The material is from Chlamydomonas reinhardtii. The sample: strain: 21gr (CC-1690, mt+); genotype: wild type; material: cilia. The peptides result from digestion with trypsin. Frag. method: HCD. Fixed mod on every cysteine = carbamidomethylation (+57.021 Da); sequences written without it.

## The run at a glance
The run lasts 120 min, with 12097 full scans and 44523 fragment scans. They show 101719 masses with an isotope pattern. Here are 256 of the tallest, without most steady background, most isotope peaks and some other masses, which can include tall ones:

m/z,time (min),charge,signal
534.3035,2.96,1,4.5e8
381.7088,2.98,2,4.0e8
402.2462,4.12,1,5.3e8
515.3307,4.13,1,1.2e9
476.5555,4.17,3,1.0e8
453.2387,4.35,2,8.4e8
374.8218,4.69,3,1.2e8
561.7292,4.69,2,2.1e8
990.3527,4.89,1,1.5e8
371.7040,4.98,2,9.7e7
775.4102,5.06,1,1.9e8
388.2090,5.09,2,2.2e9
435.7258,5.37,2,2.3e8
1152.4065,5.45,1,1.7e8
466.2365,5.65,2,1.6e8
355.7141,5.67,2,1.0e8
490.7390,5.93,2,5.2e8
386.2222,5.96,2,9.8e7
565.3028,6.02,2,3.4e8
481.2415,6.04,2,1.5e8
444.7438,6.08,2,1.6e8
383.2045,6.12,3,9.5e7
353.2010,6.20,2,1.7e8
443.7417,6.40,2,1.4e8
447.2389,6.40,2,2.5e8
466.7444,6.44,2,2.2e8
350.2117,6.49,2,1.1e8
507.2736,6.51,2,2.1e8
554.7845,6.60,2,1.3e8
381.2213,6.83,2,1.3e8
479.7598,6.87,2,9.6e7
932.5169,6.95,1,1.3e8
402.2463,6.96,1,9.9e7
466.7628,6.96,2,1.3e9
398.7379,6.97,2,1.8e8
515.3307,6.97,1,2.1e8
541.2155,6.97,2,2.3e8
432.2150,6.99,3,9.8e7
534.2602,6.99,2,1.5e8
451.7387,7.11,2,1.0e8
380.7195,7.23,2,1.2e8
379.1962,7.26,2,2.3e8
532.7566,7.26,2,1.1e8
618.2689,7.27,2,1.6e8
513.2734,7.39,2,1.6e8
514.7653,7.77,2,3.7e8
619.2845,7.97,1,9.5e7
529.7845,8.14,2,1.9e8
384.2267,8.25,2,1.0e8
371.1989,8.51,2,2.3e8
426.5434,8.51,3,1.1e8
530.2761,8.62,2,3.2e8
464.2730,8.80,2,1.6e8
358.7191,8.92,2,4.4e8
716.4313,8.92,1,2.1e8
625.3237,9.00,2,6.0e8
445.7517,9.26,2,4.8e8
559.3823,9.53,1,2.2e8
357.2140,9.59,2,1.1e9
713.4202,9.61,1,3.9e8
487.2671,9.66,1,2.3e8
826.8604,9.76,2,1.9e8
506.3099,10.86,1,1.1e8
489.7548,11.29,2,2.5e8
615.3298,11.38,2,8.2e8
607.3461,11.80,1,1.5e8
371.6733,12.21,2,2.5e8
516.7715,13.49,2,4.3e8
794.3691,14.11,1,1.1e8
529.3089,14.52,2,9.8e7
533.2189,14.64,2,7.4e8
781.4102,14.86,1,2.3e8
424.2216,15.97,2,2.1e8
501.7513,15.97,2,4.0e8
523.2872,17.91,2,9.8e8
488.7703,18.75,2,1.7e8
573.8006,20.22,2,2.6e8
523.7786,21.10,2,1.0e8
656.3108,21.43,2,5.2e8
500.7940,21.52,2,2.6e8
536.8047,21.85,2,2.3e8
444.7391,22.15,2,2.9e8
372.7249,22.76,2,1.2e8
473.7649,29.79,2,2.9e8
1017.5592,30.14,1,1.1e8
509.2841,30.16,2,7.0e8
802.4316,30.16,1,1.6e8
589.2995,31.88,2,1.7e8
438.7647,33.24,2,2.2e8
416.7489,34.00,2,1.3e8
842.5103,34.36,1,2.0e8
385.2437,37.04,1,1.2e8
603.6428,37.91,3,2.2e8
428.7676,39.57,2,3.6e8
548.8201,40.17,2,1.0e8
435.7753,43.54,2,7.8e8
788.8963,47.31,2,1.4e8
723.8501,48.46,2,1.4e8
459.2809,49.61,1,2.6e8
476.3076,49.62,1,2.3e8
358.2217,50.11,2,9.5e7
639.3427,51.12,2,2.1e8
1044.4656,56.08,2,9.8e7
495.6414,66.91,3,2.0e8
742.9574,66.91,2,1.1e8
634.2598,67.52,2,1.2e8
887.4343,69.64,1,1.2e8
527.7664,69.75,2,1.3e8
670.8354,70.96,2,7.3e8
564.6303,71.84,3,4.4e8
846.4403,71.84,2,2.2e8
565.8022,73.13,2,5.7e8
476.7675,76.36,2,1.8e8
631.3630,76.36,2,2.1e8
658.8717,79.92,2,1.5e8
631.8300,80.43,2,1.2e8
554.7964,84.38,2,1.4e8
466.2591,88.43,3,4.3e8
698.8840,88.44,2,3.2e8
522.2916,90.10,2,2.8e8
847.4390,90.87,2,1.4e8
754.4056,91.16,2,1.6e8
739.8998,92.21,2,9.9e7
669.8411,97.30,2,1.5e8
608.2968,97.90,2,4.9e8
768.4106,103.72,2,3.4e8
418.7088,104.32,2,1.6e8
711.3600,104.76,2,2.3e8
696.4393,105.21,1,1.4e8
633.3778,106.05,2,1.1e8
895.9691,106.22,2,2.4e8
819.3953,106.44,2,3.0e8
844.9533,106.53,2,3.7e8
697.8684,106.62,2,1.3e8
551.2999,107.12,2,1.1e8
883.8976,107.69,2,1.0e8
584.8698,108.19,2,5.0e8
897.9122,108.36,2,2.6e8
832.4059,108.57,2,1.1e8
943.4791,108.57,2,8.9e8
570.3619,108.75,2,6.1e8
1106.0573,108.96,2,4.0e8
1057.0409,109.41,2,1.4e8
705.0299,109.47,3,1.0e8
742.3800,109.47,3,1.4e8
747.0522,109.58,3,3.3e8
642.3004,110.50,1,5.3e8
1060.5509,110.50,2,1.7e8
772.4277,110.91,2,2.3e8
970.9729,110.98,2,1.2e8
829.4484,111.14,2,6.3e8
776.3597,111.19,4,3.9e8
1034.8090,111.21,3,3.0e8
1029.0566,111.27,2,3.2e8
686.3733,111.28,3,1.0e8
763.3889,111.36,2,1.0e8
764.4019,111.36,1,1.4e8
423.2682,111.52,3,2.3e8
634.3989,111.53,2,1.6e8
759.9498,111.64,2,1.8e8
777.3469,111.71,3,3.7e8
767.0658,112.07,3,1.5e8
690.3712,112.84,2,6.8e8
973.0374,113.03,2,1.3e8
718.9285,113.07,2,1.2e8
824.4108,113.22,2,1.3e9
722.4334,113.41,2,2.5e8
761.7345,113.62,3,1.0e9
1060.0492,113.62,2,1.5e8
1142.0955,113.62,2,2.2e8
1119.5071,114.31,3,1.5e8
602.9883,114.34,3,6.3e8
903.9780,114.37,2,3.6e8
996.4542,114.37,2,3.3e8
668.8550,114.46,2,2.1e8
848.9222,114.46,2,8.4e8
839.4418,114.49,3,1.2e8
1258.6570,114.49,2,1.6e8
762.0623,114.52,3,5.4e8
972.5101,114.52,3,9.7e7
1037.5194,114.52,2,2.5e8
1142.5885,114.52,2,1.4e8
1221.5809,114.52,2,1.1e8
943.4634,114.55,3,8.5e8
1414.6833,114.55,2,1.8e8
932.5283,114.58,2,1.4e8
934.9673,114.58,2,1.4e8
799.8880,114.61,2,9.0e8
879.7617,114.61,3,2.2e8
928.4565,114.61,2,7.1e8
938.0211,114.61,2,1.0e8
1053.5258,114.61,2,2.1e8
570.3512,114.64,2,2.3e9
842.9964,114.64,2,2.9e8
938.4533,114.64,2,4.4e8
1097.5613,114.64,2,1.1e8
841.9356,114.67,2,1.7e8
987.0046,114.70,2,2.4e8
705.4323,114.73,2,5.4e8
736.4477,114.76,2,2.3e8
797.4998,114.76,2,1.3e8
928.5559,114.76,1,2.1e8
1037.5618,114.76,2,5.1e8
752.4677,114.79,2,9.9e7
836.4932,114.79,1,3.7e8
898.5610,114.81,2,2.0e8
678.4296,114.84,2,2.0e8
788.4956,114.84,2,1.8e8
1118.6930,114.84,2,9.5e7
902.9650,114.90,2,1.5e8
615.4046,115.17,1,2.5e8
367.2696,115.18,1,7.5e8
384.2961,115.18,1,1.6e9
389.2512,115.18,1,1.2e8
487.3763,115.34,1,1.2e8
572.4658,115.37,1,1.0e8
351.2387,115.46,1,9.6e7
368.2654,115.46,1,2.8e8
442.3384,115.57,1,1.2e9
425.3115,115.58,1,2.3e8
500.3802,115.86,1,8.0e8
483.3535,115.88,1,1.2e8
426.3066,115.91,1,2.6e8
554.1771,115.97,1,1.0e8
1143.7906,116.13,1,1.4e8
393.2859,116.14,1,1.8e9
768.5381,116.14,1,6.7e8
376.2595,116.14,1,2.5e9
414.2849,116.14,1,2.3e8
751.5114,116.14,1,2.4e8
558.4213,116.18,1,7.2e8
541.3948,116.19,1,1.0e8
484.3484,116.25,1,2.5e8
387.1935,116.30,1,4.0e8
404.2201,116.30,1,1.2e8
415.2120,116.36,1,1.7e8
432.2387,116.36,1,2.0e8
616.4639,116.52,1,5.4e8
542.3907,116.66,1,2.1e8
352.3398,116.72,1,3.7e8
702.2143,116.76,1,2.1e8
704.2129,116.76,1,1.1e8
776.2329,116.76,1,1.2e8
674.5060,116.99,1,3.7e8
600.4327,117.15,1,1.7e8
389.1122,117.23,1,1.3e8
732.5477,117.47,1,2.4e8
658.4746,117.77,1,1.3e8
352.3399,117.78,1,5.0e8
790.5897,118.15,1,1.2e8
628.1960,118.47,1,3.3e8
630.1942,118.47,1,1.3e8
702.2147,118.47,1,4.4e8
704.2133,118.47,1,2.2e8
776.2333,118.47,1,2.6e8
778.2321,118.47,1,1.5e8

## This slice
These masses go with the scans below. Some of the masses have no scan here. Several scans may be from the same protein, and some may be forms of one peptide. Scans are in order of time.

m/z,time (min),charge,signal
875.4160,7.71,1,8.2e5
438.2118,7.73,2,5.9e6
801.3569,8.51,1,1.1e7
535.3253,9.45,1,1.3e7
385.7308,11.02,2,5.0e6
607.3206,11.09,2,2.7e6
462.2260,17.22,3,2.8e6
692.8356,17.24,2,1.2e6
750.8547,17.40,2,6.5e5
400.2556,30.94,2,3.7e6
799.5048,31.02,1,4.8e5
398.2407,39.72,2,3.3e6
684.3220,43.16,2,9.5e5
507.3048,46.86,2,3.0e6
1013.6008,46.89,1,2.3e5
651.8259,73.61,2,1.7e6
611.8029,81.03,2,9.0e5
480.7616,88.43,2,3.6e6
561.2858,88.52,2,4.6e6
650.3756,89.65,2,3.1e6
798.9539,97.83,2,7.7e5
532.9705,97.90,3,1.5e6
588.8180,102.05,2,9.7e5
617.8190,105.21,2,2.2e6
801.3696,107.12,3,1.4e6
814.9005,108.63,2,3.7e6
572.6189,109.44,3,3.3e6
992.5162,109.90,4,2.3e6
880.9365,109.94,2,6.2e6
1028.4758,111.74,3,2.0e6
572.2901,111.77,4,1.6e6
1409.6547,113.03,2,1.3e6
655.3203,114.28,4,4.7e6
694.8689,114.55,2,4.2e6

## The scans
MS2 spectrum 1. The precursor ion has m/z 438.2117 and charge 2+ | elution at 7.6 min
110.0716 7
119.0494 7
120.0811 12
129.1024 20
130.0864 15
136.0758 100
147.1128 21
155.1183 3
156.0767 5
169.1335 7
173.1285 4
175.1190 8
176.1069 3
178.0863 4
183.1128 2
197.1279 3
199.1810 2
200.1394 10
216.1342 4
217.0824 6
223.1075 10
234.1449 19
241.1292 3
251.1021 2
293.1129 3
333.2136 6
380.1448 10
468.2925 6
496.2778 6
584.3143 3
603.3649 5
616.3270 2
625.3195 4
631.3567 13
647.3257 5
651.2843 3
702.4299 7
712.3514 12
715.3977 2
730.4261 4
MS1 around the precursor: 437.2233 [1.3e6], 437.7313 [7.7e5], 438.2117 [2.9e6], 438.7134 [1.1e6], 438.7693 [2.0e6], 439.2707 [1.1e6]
Identified fragments: y1 (147.1128), y2 (234.1449), y3 (333.2136), y4 (496.2778), y5 (625.3195), y6 (712.3514), b2 (251.1021), b3 (380.1448), y1-H2O (129.1024), y1-NH3 (130.0864), y2-H2O (216.1342), a2 (223.1075), int(SE) (217.0824), int(EY) (293.1129), immonium Y (136.0758)
Rank 1: YSEYVSK, probability 0.99

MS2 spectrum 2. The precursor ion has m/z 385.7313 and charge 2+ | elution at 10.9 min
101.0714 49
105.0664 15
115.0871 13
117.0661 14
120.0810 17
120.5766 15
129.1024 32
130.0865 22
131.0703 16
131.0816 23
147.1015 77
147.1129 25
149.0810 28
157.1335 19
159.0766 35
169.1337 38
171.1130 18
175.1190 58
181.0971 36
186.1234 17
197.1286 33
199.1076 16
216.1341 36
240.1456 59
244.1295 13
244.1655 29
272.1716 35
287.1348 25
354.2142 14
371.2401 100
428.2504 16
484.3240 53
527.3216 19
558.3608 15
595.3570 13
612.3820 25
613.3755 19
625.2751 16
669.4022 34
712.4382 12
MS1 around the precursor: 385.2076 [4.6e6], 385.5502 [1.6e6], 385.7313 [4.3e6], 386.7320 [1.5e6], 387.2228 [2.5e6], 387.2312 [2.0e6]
Identified fragments: y1 (175.1190), y3 (371.2401), y4 (484.3240), y5 (612.3820), y6 (669.4022), b2 (159.0766), b3 (287.1348), y3-NH3 (354.2142), y5-NH3 (595.3570), a2 (131.0816), immonium Q (101.0714)
Rank 1: TGQLPVR, probability 0.99

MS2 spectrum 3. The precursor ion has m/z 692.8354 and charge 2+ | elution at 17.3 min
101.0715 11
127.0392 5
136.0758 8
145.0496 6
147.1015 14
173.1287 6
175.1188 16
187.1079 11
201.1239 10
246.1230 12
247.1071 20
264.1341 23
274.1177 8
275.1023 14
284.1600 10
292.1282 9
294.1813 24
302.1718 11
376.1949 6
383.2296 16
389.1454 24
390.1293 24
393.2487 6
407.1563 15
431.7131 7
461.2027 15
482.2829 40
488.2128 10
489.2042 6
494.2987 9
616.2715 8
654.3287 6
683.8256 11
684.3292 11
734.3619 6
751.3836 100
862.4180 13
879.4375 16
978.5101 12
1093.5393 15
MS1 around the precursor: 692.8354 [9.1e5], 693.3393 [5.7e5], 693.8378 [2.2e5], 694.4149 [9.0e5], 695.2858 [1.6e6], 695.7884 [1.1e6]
Identified fragments: y1 (175.1188), y4 (482.2829), y6 (654.3287), y7 (751.3836), y7 2+ (376.1949), y8 (879.4375), y9 (978.5101), y10 (1093.5393), b2 (292.1282), b3 (407.1563), y7-NH3 (734.3619), y8-NH3 (862.4180), y8-NH3 2+ (431.7131), b2-H2O (274.1177), b2-NH3 (275.1023), b3-H2O (389.1454), b3-NH3 (390.1293), b4-H2O (488.2128), b5-H2O (616.2715), a1 (101.0715), a2 (264.1341), precursor-H2O 2+ (683.8256), immonium Y (136.0758), precursor-H2O 2+ M+1 (684.3292)
Rank 1: QYDVQPGDGHIR, probability 0.99

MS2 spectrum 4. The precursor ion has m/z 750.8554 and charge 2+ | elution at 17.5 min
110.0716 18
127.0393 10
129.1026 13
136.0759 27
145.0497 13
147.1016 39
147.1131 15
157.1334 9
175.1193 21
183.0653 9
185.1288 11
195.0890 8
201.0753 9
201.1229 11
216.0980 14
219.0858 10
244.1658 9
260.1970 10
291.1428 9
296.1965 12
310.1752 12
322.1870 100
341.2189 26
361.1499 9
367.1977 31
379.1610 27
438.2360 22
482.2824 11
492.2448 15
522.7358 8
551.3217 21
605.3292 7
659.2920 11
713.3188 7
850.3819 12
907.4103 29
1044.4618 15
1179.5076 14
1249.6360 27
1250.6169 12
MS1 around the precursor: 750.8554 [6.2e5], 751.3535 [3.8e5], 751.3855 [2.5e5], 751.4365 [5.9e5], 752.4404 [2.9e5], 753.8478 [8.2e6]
Identified fragments: y1 (175.1193), y2 (322.1870), y5 (713.3188), y6 (850.3819), y7 (907.4103), y8 (1044.4618), y8 2+ (522.7358), b2 (185.1288), b11 (1179.5076), a2 (157.1334), a3 (244.1658), immonium H (110.0716)
Rank 1: LASNAHGHFEDFR, probability 0.99

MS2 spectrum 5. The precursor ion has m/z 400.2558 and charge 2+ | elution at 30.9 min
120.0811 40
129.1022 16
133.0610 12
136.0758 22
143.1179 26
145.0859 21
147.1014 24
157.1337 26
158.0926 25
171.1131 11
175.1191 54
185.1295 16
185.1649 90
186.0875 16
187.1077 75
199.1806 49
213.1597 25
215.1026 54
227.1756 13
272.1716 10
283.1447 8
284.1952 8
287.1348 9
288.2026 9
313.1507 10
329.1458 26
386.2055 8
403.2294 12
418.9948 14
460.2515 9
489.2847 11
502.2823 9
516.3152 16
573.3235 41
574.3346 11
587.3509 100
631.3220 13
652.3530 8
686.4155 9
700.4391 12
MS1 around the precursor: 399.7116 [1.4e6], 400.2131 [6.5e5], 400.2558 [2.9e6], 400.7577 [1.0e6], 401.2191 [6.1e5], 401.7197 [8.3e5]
Identified fragments: y1 (175.1191), y3 (403.2294), y4 (516.3152), y5 (587.3509), y6 (700.4391), b2 (213.1597), b3 (284.1952), y1-NH3 (158.0926), y2-NH3 (287.1348), y3-NH3 (386.2055), a2 (185.1649)
Rank 1: VIAIVER, probability 0.99

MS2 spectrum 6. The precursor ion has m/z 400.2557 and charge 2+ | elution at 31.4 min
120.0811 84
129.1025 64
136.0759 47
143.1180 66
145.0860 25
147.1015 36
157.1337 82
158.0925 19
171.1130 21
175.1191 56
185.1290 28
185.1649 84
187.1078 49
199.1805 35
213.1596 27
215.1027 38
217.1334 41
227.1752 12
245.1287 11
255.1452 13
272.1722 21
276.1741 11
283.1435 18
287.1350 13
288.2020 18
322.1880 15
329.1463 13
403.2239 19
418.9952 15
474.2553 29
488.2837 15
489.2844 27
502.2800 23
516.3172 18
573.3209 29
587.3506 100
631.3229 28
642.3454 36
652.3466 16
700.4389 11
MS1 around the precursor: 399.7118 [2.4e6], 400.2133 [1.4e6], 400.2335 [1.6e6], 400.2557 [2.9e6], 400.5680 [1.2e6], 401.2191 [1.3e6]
Same precursor as scan 5. Recurring here: that scan's b2, y1, y3, y4, y5 and y6.
Identified fragments: y1 (175.1191), y3 (403.2239), y4 (516.3172), y5 (587.3506), y6 (700.4389), b2 (213.1596), y1-NH3 (158.0925), y2-NH3 (287.1350), a2 (185.1649)
Rank 1: VIAIVER, probability 0.99

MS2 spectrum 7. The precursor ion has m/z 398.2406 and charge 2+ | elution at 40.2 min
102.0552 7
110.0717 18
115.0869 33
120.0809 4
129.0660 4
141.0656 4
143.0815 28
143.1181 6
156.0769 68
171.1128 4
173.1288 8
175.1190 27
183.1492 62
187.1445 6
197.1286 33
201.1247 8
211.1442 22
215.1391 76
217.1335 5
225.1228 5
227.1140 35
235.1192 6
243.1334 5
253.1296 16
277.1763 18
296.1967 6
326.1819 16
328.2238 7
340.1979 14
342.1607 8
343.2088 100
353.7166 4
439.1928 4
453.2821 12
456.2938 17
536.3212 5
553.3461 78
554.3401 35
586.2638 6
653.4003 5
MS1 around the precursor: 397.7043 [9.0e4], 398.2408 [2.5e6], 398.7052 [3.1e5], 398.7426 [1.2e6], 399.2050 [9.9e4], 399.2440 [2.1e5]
Identified fragments: y1 (175.1190), y3 (343.2088), y4 (456.2938), y5 (553.3461), y5 2+ (277.1763), b2 (243.1334), y3-NH3 (326.1819), y5-NH3 (536.3212), b2-H2O (225.1228), a1 (102.0552), a2 (215.1391), int(LP-CO) (183.1492), int(LP) (211.1442)
Rank 1: ELPLPAR, probability 0.65; or anything else, probability 0.35

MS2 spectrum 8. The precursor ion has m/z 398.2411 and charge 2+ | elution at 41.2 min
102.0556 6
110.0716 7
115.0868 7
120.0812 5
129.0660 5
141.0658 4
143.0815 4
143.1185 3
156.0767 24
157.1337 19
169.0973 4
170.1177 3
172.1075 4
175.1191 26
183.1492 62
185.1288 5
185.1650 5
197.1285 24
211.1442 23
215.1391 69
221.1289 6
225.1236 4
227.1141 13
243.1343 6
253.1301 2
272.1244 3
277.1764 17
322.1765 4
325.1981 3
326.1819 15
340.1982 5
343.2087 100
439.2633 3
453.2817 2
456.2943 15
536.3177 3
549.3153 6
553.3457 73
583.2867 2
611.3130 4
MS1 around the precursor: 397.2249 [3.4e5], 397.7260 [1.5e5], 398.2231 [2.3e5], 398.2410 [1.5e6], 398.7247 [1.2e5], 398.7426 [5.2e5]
Identified fragments: y1 (175.1191), y3 (343.2087), y4 (456.2943), y5 (553.3457), y5 2+ (277.1764), b2 (243.1343), y3-H2O (325.1981), y3-NH3 (326.1819), y4-NH3 (439.2633), y5-NH3 (536.3177), b2-H2O (225.1236), b3-H2O (322.1765), a1 (102.0556), a2 (215.1391), int(PA) (169.0973), int(LP-CO) (183.1492), int(LP) (211.1442)
Rank 1: ELPLPAR, probability 0.75; or anything else, probability 0.25

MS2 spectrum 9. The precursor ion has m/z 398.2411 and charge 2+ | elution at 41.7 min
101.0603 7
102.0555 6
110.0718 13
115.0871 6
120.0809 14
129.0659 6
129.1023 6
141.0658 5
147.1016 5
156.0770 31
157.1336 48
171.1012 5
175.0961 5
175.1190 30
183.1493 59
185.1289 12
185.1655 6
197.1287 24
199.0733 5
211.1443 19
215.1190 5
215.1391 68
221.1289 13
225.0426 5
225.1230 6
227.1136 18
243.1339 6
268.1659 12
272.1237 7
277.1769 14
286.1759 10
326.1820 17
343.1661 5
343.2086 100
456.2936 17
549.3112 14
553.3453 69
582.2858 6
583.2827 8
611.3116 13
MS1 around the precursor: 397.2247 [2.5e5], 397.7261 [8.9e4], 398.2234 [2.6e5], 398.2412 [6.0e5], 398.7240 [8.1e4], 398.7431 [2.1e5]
Identified fragments: y1 (175.1190), y3 (343.2086), y4 (456.2936), y5 (553.3453), y5 2+ (277.1769), b2 (243.1339), y3-NH3 (326.1820), b2-H2O (225.1230), a1 (102.0555), a2 (215.1391), int(LP-CO) (183.1493), int(LP) (211.1443)
Rank 1: ELPLPAR, probability 0.65; or anything else, probability 0.35

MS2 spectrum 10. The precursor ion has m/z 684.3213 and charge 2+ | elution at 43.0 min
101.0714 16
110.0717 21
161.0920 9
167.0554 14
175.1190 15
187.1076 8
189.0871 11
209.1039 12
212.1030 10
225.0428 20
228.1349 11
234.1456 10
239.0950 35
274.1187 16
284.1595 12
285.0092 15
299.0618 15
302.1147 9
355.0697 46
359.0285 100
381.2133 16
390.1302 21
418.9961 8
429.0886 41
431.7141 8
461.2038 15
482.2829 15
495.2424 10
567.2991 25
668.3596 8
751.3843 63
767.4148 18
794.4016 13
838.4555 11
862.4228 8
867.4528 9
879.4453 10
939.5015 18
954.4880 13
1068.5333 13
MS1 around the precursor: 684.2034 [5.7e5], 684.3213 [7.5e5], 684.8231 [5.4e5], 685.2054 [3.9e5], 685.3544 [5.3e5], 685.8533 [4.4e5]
Relative to scan 3, this peptide measures about 17.03 Da lighter. Shared peaks include scan 3's y1, y4, y7 and y8. Shifted by that mass: that scan's b3 to 390.1302.
Identified fragments: y1 (175.1190), y4 (482.2829), y7 (751.3843), y8 (879.4453), b3 (390.1302), y8-NH3 (862.4228), y8-NH3 2+ (431.7141), immonium Q (101.0714), immonium H (110.0717)
Rank 1: (pyro)-QYDVQPGDGHIR, probability 0.90
Looks chimeric with: DWQTASLPASHR/2 at m/z 684.84, with b2 (302.1147), y5 (567.2991), y7 (767.4148), y8 (838.4555), y9 (939.5015)

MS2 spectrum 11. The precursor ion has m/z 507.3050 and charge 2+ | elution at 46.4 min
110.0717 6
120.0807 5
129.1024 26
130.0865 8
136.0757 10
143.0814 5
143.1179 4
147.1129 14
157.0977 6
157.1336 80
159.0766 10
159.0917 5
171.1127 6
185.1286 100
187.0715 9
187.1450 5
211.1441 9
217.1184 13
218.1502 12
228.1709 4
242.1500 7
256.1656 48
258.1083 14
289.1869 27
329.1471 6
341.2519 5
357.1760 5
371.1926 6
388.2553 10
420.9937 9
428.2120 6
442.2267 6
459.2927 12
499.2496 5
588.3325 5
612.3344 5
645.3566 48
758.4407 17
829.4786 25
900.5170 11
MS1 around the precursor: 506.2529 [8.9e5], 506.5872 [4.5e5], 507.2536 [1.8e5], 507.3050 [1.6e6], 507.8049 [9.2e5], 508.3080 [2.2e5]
Identified fragments: y1 (147.1129), y2 (218.1502), y3 (289.1869), y4 (388.2553), y5 (459.2927), y6 (588.3325), y7 (645.3566), y8 (758.4407), y9 (829.4786), y10 (900.5170), b2 (185.1286), b3 (256.1656), y1-H2O (129.1024), y1-NH3 (130.0865), a2 (157.1336), a3 (228.1709), int(AA) (143.0814), int(LG-CO) (143.1179), int(GE-CO) (159.0766), int(LG) (171.1127), int(GE) (187.0715), int(ALG) (242.1500), int(GEA) (258.1083), int(GEAV) (357.1760), int(ALGE) (371.1926)
Rank 1: LAALGEAVAAK, probability 0.99

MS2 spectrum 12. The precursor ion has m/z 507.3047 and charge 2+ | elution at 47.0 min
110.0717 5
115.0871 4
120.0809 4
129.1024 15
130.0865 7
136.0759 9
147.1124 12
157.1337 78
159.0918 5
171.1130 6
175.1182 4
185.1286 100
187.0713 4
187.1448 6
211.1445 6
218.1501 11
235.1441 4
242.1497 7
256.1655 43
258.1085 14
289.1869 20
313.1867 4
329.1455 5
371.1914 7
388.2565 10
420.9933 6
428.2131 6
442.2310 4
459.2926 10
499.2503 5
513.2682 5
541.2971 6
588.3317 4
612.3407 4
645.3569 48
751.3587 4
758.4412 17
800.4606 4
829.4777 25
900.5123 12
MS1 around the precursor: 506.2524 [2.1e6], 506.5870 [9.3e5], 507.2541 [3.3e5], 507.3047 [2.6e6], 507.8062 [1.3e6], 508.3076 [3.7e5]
Same precursor as scan 11. The peaks in common include that scan's y3, y4, y5, y6, y7, y8, y9 and y10.
Identified fragments: y1 (147.1124), y2 (218.1501), y3 (289.1869), y4 (388.2565), y5 (459.2926), y6 (588.3317), y7 (645.3569), y8 (758.4412), y9 (829.4777), y10 (900.5123), b2 (185.1286), b3 (256.1655), y1-H2O (129.1024), y1-NH3 (130.0865), a2 (157.1337), int(LG) (171.1130), int(GE) (187.0713), int(ALG) (242.1497), int(GEA) (258.1085), int(AALG) (313.1867), int(ALGE) (371.1914)
Rank 1: LAALGEAVAAK, probability 0.99

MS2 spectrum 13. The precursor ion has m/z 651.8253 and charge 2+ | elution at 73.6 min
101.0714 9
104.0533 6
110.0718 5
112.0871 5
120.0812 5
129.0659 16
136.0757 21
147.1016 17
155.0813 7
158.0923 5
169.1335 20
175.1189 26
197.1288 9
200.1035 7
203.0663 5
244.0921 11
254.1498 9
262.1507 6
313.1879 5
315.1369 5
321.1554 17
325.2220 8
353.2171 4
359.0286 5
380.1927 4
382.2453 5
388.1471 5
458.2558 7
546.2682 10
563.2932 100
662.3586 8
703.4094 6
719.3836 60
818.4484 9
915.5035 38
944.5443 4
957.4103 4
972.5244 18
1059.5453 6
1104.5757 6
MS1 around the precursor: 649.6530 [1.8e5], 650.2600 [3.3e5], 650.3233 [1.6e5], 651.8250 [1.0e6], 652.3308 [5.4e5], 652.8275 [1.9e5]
Identified fragments: y1 (175.1189), y2 (262.1507), y5 (563.2932), y6 (662.3586), y7 (719.3836), y8 (818.4484), y9 (915.5035), y9 2+ (458.2558), y10 (972.5244), b2 (129.0659), b3 (244.0921), b5 (388.1471), y1-NH3 (158.0923), y5-NH3 (546.2682), a2 (101.0714), int(GP) (155.0813), int(PV-CO) (169.1335), int(PV) (197.1288), int(DS) (203.0663), int(GPV) (254.1498), int(PVGV) (353.2171), immonium R-NH3 (112.0871), immonium F (120.0812)
Rank 1: GADSGPVGVPGFSR, probability 0.99

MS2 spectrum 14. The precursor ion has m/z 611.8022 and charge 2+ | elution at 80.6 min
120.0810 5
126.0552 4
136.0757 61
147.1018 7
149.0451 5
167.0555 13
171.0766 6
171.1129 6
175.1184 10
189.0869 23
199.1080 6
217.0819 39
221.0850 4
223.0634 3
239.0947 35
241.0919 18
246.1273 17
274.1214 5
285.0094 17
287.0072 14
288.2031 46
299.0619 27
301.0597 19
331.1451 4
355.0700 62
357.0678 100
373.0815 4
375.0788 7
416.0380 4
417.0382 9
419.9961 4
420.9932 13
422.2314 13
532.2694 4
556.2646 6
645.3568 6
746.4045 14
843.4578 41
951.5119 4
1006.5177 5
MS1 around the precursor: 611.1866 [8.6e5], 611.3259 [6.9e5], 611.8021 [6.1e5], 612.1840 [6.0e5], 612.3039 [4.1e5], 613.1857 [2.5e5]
Identified fragments: y1 (175.1184), y2 (288.2031), y4 (532.2694), y5 (645.3568), y6 (746.4045), y7 (843.4578), y7 2+ (422.2314), y8 (1006.5177), b2 (217.0819), a2 (189.0869), int(PTLED) (556.2646), immonium Y (136.0757)
Rank 1: SEYPTLEDIR, probability 0.99

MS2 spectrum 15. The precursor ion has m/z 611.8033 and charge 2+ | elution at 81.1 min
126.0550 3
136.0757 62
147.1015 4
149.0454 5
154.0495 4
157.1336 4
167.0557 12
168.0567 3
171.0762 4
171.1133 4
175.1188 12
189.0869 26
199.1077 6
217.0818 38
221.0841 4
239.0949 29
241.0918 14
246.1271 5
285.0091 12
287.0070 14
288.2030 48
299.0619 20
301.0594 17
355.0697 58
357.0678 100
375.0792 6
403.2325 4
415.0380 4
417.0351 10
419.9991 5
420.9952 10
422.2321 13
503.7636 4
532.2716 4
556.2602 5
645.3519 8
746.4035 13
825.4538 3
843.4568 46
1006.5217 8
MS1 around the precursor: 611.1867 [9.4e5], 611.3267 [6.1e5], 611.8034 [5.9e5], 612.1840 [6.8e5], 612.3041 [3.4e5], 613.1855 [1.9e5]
The same precursor as scan 14. Recurring here: scan 14's y1, y2, y4, y5, y6, y7, y7 2+ and y8.
Identified fragments: y1 (175.1188), y2 (288.2030), y3 (403.2325), y4 (532.2716), y5 (645.3519), y6 (746.4035), y7 (843.4568), y7 2+ (422.2321), y8 (1006.5217), y8 2+ (503.7636), b2 (217.0818), y7-H2O (825.4538), a2 (189.0869), int(PT-CO) (171.1133), int(PT) (199.1077), int(PTLED) (556.2602), immonium Y (136.0757)
Rank 1: SEYPTLEDIR, probability 0.99

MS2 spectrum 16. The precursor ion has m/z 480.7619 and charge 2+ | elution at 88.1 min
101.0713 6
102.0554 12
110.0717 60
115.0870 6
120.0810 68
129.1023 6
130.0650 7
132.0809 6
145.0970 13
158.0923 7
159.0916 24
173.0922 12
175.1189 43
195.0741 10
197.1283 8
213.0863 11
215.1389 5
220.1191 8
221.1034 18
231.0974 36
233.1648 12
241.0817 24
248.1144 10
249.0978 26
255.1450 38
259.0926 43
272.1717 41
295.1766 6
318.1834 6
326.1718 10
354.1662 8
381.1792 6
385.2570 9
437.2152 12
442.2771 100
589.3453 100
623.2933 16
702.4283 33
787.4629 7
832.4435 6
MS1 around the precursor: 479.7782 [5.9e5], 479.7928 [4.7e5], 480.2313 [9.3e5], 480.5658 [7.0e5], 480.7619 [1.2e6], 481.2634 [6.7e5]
Identified fragments: y1 (175.1189), y2 (272.1717), y3 (385.2570), y4 (442.2771), y5 (589.3453), y5 2+ (295.1766), y6 (702.4283), b2 (259.0926), y1-NH3 (158.0923), y2-NH3 (255.1450), b2-H2O (241.0817), b3-H2O (354.1662), a1 (102.0554), a2 (231.0974), int(IFG) (318.1834), immonium F (120.0810)
Rank 1: EEIFGLPR, probability 0.99

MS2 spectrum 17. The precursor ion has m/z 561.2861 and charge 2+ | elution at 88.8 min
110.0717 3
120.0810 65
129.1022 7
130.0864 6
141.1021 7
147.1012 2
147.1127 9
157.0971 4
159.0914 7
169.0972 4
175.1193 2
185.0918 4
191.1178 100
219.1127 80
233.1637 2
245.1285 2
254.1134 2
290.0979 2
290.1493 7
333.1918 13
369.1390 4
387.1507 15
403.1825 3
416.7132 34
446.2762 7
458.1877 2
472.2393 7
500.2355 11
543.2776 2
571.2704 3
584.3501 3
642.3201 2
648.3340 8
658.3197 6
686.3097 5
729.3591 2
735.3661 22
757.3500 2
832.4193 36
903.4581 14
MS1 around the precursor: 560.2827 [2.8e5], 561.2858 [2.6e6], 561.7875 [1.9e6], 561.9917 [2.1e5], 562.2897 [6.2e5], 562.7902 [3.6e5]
Identified fragments: y1 (147.1127), y2 (333.1918), y3 (446.2762), y5 (648.3340), y6 (735.3661), y7 (832.4193), y7 2+ (416.7132), y8 (903.4581), b2 (219.1127), b3 (290.1493), y1-H2O (129.1022), y1-NH3 (130.0864), a2 (191.1178), int(AP-CO) (141.1021), int(PS-CO) (157.0971), int(AP) (169.0972), int(PS) (185.0918), int(SSD) (290.0979), int(PSSD) (387.1507), int(SSDL) (403.1825), int(PSSDL) (500.2355), int(PSSDLW) (686.3097), immonium F (120.0810), immonium W (159.0914)
Rank 1: AFAPSSDLWK, probability 0.99

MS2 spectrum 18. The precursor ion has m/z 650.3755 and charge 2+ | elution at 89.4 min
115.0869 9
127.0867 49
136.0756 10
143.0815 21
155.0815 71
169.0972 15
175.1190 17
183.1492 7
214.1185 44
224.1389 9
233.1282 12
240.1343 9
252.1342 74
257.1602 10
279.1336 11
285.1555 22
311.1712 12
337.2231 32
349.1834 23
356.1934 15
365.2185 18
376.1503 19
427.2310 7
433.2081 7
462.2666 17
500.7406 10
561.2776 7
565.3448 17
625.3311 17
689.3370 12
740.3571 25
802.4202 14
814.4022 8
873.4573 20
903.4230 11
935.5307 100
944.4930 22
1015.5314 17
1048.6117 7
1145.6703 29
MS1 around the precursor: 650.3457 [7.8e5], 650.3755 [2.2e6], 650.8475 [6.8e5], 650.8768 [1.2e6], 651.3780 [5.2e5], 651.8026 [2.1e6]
Identified fragments: y1 (175.1190), y5 (565.3448), y9 (935.5307), y10 (1048.6117), y11 (1145.6703), b2 (155.0815), b3 (252.1342), b4 (365.2185), b5 (462.2666), a2 (127.0867), a3 (224.1389), a4 (337.2231)
Rank 1: GPPLPTATPPVPR, probability 0.98

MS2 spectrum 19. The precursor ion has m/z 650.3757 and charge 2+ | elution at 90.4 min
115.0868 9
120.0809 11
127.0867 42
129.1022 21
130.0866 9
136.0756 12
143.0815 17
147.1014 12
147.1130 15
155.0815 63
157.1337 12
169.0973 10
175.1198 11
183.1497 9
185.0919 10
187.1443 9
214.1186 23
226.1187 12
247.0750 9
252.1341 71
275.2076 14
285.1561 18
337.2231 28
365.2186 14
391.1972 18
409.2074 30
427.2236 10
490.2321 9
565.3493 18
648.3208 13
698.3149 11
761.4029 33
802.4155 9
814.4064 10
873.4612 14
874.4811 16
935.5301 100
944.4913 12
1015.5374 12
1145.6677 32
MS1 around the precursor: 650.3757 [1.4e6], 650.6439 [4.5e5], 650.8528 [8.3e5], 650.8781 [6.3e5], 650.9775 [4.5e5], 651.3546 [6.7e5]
The same precursor as scan 18. Recurring here: scan 18's b2, b3, b4, y1, y5, y9 and y11.
Identified fragments: y1 (175.1198), y5 (565.3493), y9 (935.5301), y11 (1145.6677), b2 (155.0815), b3 (252.1341), b4 (365.2186), a2 (127.0867), a4 (337.2231)
Rank 1: GPPLPTATPPVPR, probability 0.90

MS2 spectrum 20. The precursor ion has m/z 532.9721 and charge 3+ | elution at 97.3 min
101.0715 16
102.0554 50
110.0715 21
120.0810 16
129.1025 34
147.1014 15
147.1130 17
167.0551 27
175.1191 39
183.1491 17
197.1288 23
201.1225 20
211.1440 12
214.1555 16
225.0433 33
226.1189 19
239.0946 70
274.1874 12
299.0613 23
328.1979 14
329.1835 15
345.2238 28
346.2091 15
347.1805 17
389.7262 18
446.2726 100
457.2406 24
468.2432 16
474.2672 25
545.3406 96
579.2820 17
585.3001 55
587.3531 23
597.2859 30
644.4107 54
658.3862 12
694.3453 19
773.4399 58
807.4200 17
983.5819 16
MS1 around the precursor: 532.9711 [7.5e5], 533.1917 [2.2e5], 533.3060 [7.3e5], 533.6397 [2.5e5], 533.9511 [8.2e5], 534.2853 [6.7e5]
Identified fragments: y1 (175.1191), y2 (274.1874), y3 (345.2238), y4 (446.2726), y5 (545.3406), y6 (644.4107), y9 (983.5819), y3-NH3 (328.1979), b4-NH3 (468.2432), b5-NH3 (597.2859), b6-NH3 (694.3453), b6-H2O 2+ (347.1805), b7-NH3 (807.4200), a1 (101.0715), a2 (214.1555), a3 (329.1835), int(PL-CO) (183.1491), int(VT) (201.1225), int(PL) (211.1440), immonium E (102.0554)
Rank 1: QLDKEPLEVVTAVR, probability 0.99
Looks chimeric with: NKLNDLEDALQQAK/3 at m/z 533.95, with y1 (147.1130), y3 (346.2091), y4 (474.2672), b5 (585.3001), y5 (587.3531), y6 (658.3862)

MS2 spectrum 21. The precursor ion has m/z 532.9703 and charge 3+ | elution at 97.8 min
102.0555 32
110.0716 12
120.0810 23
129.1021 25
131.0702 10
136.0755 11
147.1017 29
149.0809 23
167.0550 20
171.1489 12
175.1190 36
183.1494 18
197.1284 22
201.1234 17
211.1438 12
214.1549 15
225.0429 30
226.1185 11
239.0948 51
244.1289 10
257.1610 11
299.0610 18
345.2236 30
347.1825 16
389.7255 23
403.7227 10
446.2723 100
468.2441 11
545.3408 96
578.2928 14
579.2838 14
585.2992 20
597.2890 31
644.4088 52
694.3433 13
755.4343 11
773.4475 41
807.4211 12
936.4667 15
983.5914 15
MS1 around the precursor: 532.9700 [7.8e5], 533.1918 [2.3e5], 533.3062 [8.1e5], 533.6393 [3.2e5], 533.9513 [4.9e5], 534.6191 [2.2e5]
The same precursor as scan 20. The peaks in common include that scan's y1, y3, y4, y5, y6 and y9.
Identified fragments: y1 (175.1190), y3 (345.2236), y4 (446.2723), y5 (545.3408), y6 (644.4088), y7 (773.4475), y9 (983.5914), y2-NH3 (257.1610), y7-H2O (755.4343), b4-NH3 (468.2441), b5-NH3 (597.2890), b6-NH3 (694.3433), b6-H2O 2+ (347.1825), b7-NH3 (807.4211), b7-H2O 2+ (403.7227), b8-NH3 (936.4667), a2 (214.1549), int(PL-CO) (183.1494), int(VT) (201.1234), int(PL) (211.1438), int(DK) (244.1289), immonium E (102.0555)
Rank 1: QLDKEPLEVVTAVR, probability 0.99

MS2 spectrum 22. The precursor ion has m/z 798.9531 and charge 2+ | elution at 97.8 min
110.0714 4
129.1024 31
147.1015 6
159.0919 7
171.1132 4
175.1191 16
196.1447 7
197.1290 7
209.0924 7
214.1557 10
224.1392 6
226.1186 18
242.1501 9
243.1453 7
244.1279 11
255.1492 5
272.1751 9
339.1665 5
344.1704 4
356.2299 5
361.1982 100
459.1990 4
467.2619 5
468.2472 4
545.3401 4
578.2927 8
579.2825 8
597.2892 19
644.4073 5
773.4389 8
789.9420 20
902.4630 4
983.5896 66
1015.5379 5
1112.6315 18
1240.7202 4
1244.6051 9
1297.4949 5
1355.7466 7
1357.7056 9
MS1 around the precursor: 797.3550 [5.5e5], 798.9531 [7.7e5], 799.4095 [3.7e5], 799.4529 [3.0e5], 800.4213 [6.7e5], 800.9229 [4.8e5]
The same neutral mass as scan 21, in a different charge state and at about the same time. The peaks in common include that scan's y1, y5, y6 and y9.
Identified fragments: y1 (175.1191), y5 (545.3401), y6 (644.4073), y9 (983.5896), y10 (1112.6315), y11 (1240.7202), y12 (1355.7466), b2 (242.1501), b2-H2O (224.1392), b3-H2O (339.1665), b4-H2O (467.2619), b4-NH3 (468.2472), b5-NH3 (597.2892), a2 (214.1557), precursor-H2O 2+ (789.9420), int(AV) (171.1132), int(DK) (244.1279)
Rank 1: QLDKEPLEVVTAVR, probability 0.99

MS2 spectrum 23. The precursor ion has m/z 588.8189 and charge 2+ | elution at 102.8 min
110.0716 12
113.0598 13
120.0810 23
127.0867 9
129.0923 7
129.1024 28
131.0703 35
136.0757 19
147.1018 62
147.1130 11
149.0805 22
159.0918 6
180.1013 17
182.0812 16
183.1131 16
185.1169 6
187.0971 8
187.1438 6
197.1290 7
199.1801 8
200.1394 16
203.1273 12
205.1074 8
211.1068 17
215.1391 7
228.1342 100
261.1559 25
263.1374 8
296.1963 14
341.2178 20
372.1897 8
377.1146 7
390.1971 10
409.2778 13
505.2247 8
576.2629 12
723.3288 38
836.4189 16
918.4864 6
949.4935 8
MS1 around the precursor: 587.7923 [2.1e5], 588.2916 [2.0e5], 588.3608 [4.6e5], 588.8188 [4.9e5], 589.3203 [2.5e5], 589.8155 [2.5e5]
Identified fragments: y1 (147.1130), y2 (261.1559), y3 (390.1971), y4 (505.2247), y5 (576.2629), y6 (723.3288), y7 (836.4189), y8 (949.4935), b2 (228.1342), b3 (341.2178), y1-H2O (129.1024), y3-H2O (372.1897), b2-NH3 (211.1068), a2 (200.1394), immonium F (120.0810)
Rank 1: LNLLFADENK, probability 0.99

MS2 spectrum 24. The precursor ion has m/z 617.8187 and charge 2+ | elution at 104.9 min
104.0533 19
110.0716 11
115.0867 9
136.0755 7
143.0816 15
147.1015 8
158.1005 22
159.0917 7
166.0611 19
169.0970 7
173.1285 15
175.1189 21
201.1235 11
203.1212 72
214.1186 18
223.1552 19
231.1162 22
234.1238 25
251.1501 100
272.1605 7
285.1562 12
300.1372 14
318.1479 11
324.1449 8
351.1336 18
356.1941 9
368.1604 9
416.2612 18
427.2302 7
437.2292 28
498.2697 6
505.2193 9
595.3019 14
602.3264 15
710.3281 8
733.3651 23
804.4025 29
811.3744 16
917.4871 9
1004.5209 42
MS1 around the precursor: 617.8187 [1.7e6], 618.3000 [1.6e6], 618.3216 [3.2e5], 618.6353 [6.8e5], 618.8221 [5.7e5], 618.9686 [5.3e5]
Identified fragments: y1 (175.1189), y3 (416.2612), y5 (602.3264), y6 (733.3651), y7 (804.4025), y8 (917.4871), y9 (1004.5209), b2 (231.1162), b3 (318.1479), b3-H2O (300.1372), a2 (203.1212), int(SLA) (272.1605), immonium M (104.0533)
Rank 1: MVSLAMADQLR, probability 0.99
Looks chimeric with: AAAAAAAAADTSVTDAAFMR/3 at m/z 618.30, with b2 (143.0816), b3 (214.1186), b4 (285.1562), b5 (356.1941), b6 (427.2302), b7 (498.2697), y5 (595.3019), y6 (710.3281), y7 (811.3744)

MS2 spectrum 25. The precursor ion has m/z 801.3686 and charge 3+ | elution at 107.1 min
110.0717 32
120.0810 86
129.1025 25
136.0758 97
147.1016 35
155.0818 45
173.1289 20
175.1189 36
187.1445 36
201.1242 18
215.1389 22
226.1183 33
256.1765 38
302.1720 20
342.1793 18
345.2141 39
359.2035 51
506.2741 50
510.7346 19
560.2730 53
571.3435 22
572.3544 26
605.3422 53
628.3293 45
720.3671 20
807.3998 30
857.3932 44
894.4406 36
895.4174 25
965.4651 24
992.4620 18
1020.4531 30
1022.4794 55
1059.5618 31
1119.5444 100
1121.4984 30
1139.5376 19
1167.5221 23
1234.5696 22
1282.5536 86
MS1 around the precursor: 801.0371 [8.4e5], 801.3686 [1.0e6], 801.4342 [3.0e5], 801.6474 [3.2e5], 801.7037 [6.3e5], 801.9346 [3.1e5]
Identified fragments: y1 (175.1189), y3 (359.2035), y4 (506.2741), y5 (605.3422), y6 (720.3671), y7 (807.3998), y8 (894.4406), y9 (965.4651), y10 (1022.4794), y11 (1119.5444), y11 2+ (560.2730), y12 (1234.5696), b2 (256.1765), b7 (857.3932), b8 (1020.4531), b8 2+ (510.7346), b9 (1167.5221), b10 (1282.5536), y3-NH3 (342.1793), b2-NH3 2+ (120.0810), a8 (992.4620), a9 (1139.5376), int(PG) (155.0818), int(PGA) (226.1183), immonium Y (136.0758)
Rank 1: RVPTCENYFDPGASSDVFPSR as its M+1 isotope, probability 0.99

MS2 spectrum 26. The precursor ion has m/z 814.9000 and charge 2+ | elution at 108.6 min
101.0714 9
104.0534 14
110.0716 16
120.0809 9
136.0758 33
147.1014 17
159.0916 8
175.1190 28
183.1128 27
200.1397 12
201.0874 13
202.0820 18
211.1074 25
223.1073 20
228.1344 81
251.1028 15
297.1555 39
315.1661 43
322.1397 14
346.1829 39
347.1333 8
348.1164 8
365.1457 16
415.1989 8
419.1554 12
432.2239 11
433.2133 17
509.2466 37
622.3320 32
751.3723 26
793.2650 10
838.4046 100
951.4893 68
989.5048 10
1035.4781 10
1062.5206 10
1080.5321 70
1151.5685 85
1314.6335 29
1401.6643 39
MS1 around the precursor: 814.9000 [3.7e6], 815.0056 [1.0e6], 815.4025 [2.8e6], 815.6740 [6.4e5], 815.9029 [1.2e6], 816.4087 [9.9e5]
Identified fragments: y1 (175.1190), y3 (346.1829), y4 (509.2466), y5 (622.3320), y6 (751.3723), y7 (838.4046), y8 (951.4893), y9 (1080.5321), y10 (1151.5685), y11 (1314.6335), y12 (1401.6643), b2 (228.1344), b3 (315.1661), y9-H2O (1062.5206), b2-NH3 (211.1074), b3-H2O (297.1555), a2 (200.1397), int(AE) (201.0874), int(NS) (202.0820), int(SY-CO) (223.1073), int(SY) (251.1028), int(SYA) (322.1397), int(NSY-H2O) (347.1333), int(NSY) (365.1457), immonium Y (136.0758)
Rank 1: LNSYAELSELYGNR, probability 0.99

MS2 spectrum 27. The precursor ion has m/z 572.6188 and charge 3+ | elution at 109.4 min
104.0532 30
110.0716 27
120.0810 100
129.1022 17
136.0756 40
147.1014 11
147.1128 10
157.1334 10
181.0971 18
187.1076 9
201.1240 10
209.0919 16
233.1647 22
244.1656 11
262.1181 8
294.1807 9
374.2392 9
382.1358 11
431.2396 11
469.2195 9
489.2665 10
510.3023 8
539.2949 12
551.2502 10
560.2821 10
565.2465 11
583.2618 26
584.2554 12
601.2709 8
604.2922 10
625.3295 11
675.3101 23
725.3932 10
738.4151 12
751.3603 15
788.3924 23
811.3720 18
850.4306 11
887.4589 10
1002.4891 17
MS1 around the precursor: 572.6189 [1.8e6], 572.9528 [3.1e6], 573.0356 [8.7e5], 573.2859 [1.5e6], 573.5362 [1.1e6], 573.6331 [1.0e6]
Identified fragments: y1 (147.1128), y2 (294.1807), y3 (431.2396), y4 (560.2821), y5 (675.3101), y6 (788.3924), y7 (887.4589), y8 (1002.4891), b5 (601.2709), y1-H2O (129.1022), b2-NH3 (209.0919), b4-H2O (469.2195), b5-H2O (583.2618), b7-H2O (811.3720), int(FN) (262.1181), int(DEH) (382.1358), immonium H (110.0716), immonium F (120.0810)
Rank 1: QPFNNIDVLDEHFK, probability 0.99

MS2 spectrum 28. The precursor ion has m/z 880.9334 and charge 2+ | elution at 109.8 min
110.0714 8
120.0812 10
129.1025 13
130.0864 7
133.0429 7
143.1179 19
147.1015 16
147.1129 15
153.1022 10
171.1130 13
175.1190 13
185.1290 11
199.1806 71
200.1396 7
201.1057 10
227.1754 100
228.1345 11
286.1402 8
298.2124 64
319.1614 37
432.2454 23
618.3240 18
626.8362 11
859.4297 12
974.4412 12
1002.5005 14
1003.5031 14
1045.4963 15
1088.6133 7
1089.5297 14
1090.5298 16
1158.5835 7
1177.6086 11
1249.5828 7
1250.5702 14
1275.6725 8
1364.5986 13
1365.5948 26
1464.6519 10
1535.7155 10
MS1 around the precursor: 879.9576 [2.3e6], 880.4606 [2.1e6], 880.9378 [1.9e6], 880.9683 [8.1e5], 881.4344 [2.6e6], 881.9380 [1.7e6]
Identified fragments: y1 (147.1129), y3 (319.1614), y4 (432.2454), y5 (618.3240), y9 (1002.5005), y10 (1089.5297), y12 (1364.5986), b2 (227.1754), b3 (298.2124), y1-H2O (129.1025), y1-NH3 (130.0864), a2 (199.1806), int(AV-CO) (143.1179), int(AV) (171.1130), int(LA) (185.1290), int(AVD) (286.1402), immonium C(cam) (133.0429), y9 M+1 (1003.5031), y10 M+1 (1090.5298)
Rank 1: LLAVDCSGAQQWLGDK, probability 0.99

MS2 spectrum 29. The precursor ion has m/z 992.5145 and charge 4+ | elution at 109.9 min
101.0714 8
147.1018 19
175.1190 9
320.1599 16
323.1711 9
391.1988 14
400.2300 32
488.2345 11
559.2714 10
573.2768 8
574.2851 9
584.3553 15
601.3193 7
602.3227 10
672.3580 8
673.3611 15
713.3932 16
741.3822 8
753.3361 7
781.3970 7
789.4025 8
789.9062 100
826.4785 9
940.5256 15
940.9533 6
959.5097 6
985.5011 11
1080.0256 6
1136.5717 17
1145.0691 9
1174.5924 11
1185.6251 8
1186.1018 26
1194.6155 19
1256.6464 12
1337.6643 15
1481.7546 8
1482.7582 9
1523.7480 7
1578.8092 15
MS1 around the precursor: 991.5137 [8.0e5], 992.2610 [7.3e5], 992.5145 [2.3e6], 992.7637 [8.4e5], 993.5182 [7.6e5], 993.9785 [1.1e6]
Identified fragments: y1 (175.1190), y4 (400.2300), y6 (584.3553), y7 (713.3932), y8 (826.4785), y9 (940.5256), y12 (1256.6464), y14 (1481.7546), y14 2+ (741.3822), y15 (1578.8092), y15 2+ (789.9062), b23 2+ (1145.0691), b24 2+ (1194.6155), y15-NH3 2+ (781.3970), y26-NH3 2+ (1337.6643), b12-NH3 2+ (573.2768), b15-H2O (1482.7582), b22-NH3 2+ (1080.0256), b23-NH3 2+ (1136.5717), b24-NH3 2+ (1186.1018), a1 (101.0714), int(PPQ) (323.1711)
Rank 1: QQDAAAHLAAANIQPVSHGSHALVPPQGCVNLEALPAGR as its M+1 isotope, probability 0.90

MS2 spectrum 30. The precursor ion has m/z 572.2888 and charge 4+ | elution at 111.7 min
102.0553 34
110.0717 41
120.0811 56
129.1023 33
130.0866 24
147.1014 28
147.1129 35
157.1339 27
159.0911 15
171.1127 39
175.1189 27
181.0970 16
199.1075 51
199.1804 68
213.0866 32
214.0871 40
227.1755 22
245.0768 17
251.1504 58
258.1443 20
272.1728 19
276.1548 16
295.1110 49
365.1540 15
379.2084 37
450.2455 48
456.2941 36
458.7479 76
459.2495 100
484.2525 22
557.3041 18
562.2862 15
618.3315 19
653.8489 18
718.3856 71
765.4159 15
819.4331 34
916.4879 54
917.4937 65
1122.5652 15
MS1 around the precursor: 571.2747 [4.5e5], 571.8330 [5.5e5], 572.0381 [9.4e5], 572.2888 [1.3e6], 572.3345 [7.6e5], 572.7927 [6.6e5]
Identified fragments: y1 (147.1129), y2 (276.1548), y6 (765.4159), y9 (1122.5652), y10 2+ (618.3315), y11 2+ (653.8489), b2 (251.1504), b3 (379.2084), b4 (450.2455), y1-H2O (129.1023), y1-NH3 (130.0866), y2-H2O (258.1443), immonium E (102.0553), immonium H (110.0717), immonium F (120.0811)
Rank 1: LHQAPDSTEALDELDKFVEK as its M+1 isotope, probability 0.90

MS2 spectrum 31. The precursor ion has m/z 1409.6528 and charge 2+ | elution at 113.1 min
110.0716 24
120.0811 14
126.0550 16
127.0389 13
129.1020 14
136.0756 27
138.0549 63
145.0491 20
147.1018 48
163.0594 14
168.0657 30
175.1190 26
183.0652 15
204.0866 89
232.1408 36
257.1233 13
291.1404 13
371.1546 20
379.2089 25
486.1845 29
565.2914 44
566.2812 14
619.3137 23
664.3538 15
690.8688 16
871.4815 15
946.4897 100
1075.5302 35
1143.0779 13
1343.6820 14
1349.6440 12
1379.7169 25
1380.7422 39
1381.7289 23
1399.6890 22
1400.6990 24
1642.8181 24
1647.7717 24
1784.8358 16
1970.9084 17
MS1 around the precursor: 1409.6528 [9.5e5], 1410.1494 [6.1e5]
Identified fragments: y1 (175.1190), y2 (232.1408), y3 (379.2089), y4 (565.2914), y5 (664.3538), y8 (946.4897), y9 (1075.5302), y13 (1399.6890), y16 (1642.8181), int(AGGA) (257.1233), int(PSGE) (371.1546), int(PSGED) (486.1845), immonium F (120.0811), immonium Y (136.0756), y13 M+1 (1400.6990)
Rank 1: AGYPSGEDAGGAAAGGEGPAVEPANVWFGR as its M+1 isotope, probability 0.90

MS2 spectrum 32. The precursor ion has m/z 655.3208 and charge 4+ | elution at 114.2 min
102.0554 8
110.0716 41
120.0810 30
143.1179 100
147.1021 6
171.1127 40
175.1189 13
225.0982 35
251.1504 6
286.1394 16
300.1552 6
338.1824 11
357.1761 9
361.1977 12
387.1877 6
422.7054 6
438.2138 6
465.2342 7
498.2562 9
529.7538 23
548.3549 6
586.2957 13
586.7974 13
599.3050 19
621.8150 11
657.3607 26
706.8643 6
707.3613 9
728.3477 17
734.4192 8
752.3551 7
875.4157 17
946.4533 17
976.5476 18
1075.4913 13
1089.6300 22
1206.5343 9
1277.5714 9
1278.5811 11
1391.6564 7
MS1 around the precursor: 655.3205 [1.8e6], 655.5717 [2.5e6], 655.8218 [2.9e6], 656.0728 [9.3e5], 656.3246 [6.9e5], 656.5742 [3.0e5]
Identified fragments: y1 (175.1189), y2 (361.1977), y3 (498.2562), y4 (599.3050), y4 2+ (300.1552), y5 (728.3477), y6 (875.4157), y6 2+ (438.2138), y7 (946.4533), y8 (1075.4913), y9 (1206.5343), y10 (1277.5714), b2 (171.1127), b4 (357.1761), b14 2+ (706.8643), a2 (143.1179), int(LH) (251.1504), int(VAD) (286.1394), immonium E (102.0554), immonium H (110.0716), immonium F (120.0810), b14 2+ M+1 (707.3613), y10 M+1 (1278.5811)
Rank 1: AVADVLHGAQHELAMEAFETHWR, probability 0.99

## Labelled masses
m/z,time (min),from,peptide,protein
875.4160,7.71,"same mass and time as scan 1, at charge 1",YSEYVSK,Dynein axonemal heavy chain 7 (A0A2K3DSC5)
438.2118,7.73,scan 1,YSEYVSK,Dynein axonemal heavy chain 7 (A0A2K3DSC5)
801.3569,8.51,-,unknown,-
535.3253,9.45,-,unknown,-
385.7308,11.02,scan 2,TGQLPVR,Dynein axonemal heavy chain 7 (A0A2K3DSC5)
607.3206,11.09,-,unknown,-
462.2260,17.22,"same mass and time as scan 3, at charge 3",QYDVQPGDGHIR,Dynein axonemal heavy chain 7 (A0A2K3DSC5)
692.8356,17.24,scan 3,QYDVQPGDGHIR,Dynein axonemal heavy chain 7 (A0A2K3DSC5)
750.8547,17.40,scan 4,LASNAHGHFEDFR,Dynein axonemal heavy chain 7 (A0A2K3DSC5)
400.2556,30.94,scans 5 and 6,VIAIVER,Dynein axonemal heavy chain 7 (A0A2K3DSC5)
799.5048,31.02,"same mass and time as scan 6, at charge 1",VIAIVER,Dynein axonemal heavy chain 7 (A0A2K3DSC5)
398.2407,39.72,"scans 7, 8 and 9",ELPLPAR (uncertain),"Dynein axonemal heavy chain 7 (A0A2K3DSC5), if the peptide is right"
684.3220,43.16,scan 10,(pyro)-QYDVQPGDGHIR,Dynein axonemal heavy chain 7 (A0A2K3DSC5)
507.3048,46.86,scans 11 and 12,LAALGEAVAAK,Dynein axonemal heavy chain 7 (A0A2K3DSC5)
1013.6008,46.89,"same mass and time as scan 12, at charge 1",LAALGEAVAAK,Dynein axonemal heavy chain 7 (A0A2K3DSC5)
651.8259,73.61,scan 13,GADSGPVGVPGFSR,Dynein axonemal heavy chain 7 (A0A2K3DSC5)
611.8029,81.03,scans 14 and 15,SEYPTLEDIR,Dynein axonemal heavy chain 7 (A0A2K3DSC5)
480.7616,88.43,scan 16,EEIFGLPR,Dynein axonemal heavy chain 7 (A0A2K3DSC5)
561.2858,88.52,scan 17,AFAPSSDLWK,Dynein axonemal heavy chain 7 (A0A2K3DSC5)
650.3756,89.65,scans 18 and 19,GPPLPTATPPVPR,Dynein axonemal heavy chain 7 (A0A2K3DSC5)
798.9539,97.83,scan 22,QLDKEPLEVVTAVR,Dynein axonemal heavy chain 7 (A0A2K3DSC5)
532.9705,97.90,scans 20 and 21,QLDKEPLEVVTAVR,Dynein axonemal heavy chain 7 (A0A2K3DSC5)
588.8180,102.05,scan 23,LNLLFADENK,Dynein axonemal heavy chain 7 (A0A2K3DSC5)
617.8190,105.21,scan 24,MVSLAMADQLR,Dynein axonemal heavy chain 7 (A0A2K3DSC5)
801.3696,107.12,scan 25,RVPTCENYFDPGASSDVFPSR as its M+1 isotope,Dynein axonemal heavy chain 7 (A0A2K3DSC5)
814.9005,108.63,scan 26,LNSYAELSELYGNR,Dynein axonemal heavy chain 7 (A0A2K3DSC5)
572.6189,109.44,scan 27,QPFNNIDVLDEHFK,Dynein axonemal heavy chain 7 (A0A2K3DSC5)
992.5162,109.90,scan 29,QQDAAAHLAAANIQPVSHGSHALVPPQGCVNLEALPAGR as its M+1 isotope,Dynein axonemal heavy chain 7 (A0A2K3DSC5)
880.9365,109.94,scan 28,LLAVDCSGAQQWLGDK,Dynein axonemal heavy chain 7 (A0A2K3DSC5)
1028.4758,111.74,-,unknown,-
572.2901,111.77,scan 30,LHQAPDSTEALDELDKFVEK as its M+1 isotope,Dynein axonemal heavy chain 7 (A0A2K3DSC5)
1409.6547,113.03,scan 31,AGYPSGEDAGGAAAGGEGPAVEPANVWFGR as its M+1 isotope,Dynein axonemal heavy chain 7 (A0A2K3DSC5)
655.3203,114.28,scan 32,AVADVLHGAQHELAMEAFETHWR,Dynein axonemal heavy chain 7 (A0A2K3DSC5)
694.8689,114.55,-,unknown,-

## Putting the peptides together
- Scans 1, 2, 3, 4, 5, 6, 10, 11, 12, 13, 14, 15, 16, 17, 18, 19, 20, 21, 22, 23, 24, 25, 26, 27, 28, 29, 30, 31 and 32: 22 peptides of Dynein axonemal heavy chain 7 (CHLRE_05g244250v5, A0A2K3DSC5). These scans cover residues 121-154, 205-211, 248-261, 302-311, 334-354, 369-381, 399-437, 540-546, 600-610, 626-667, 813-823, 832-847, 881-900, 917-939, 1013-1044, 1046-1055 and 1097-1110 of its 4309 residues. Scans 7, 8 and 9 may belong here too.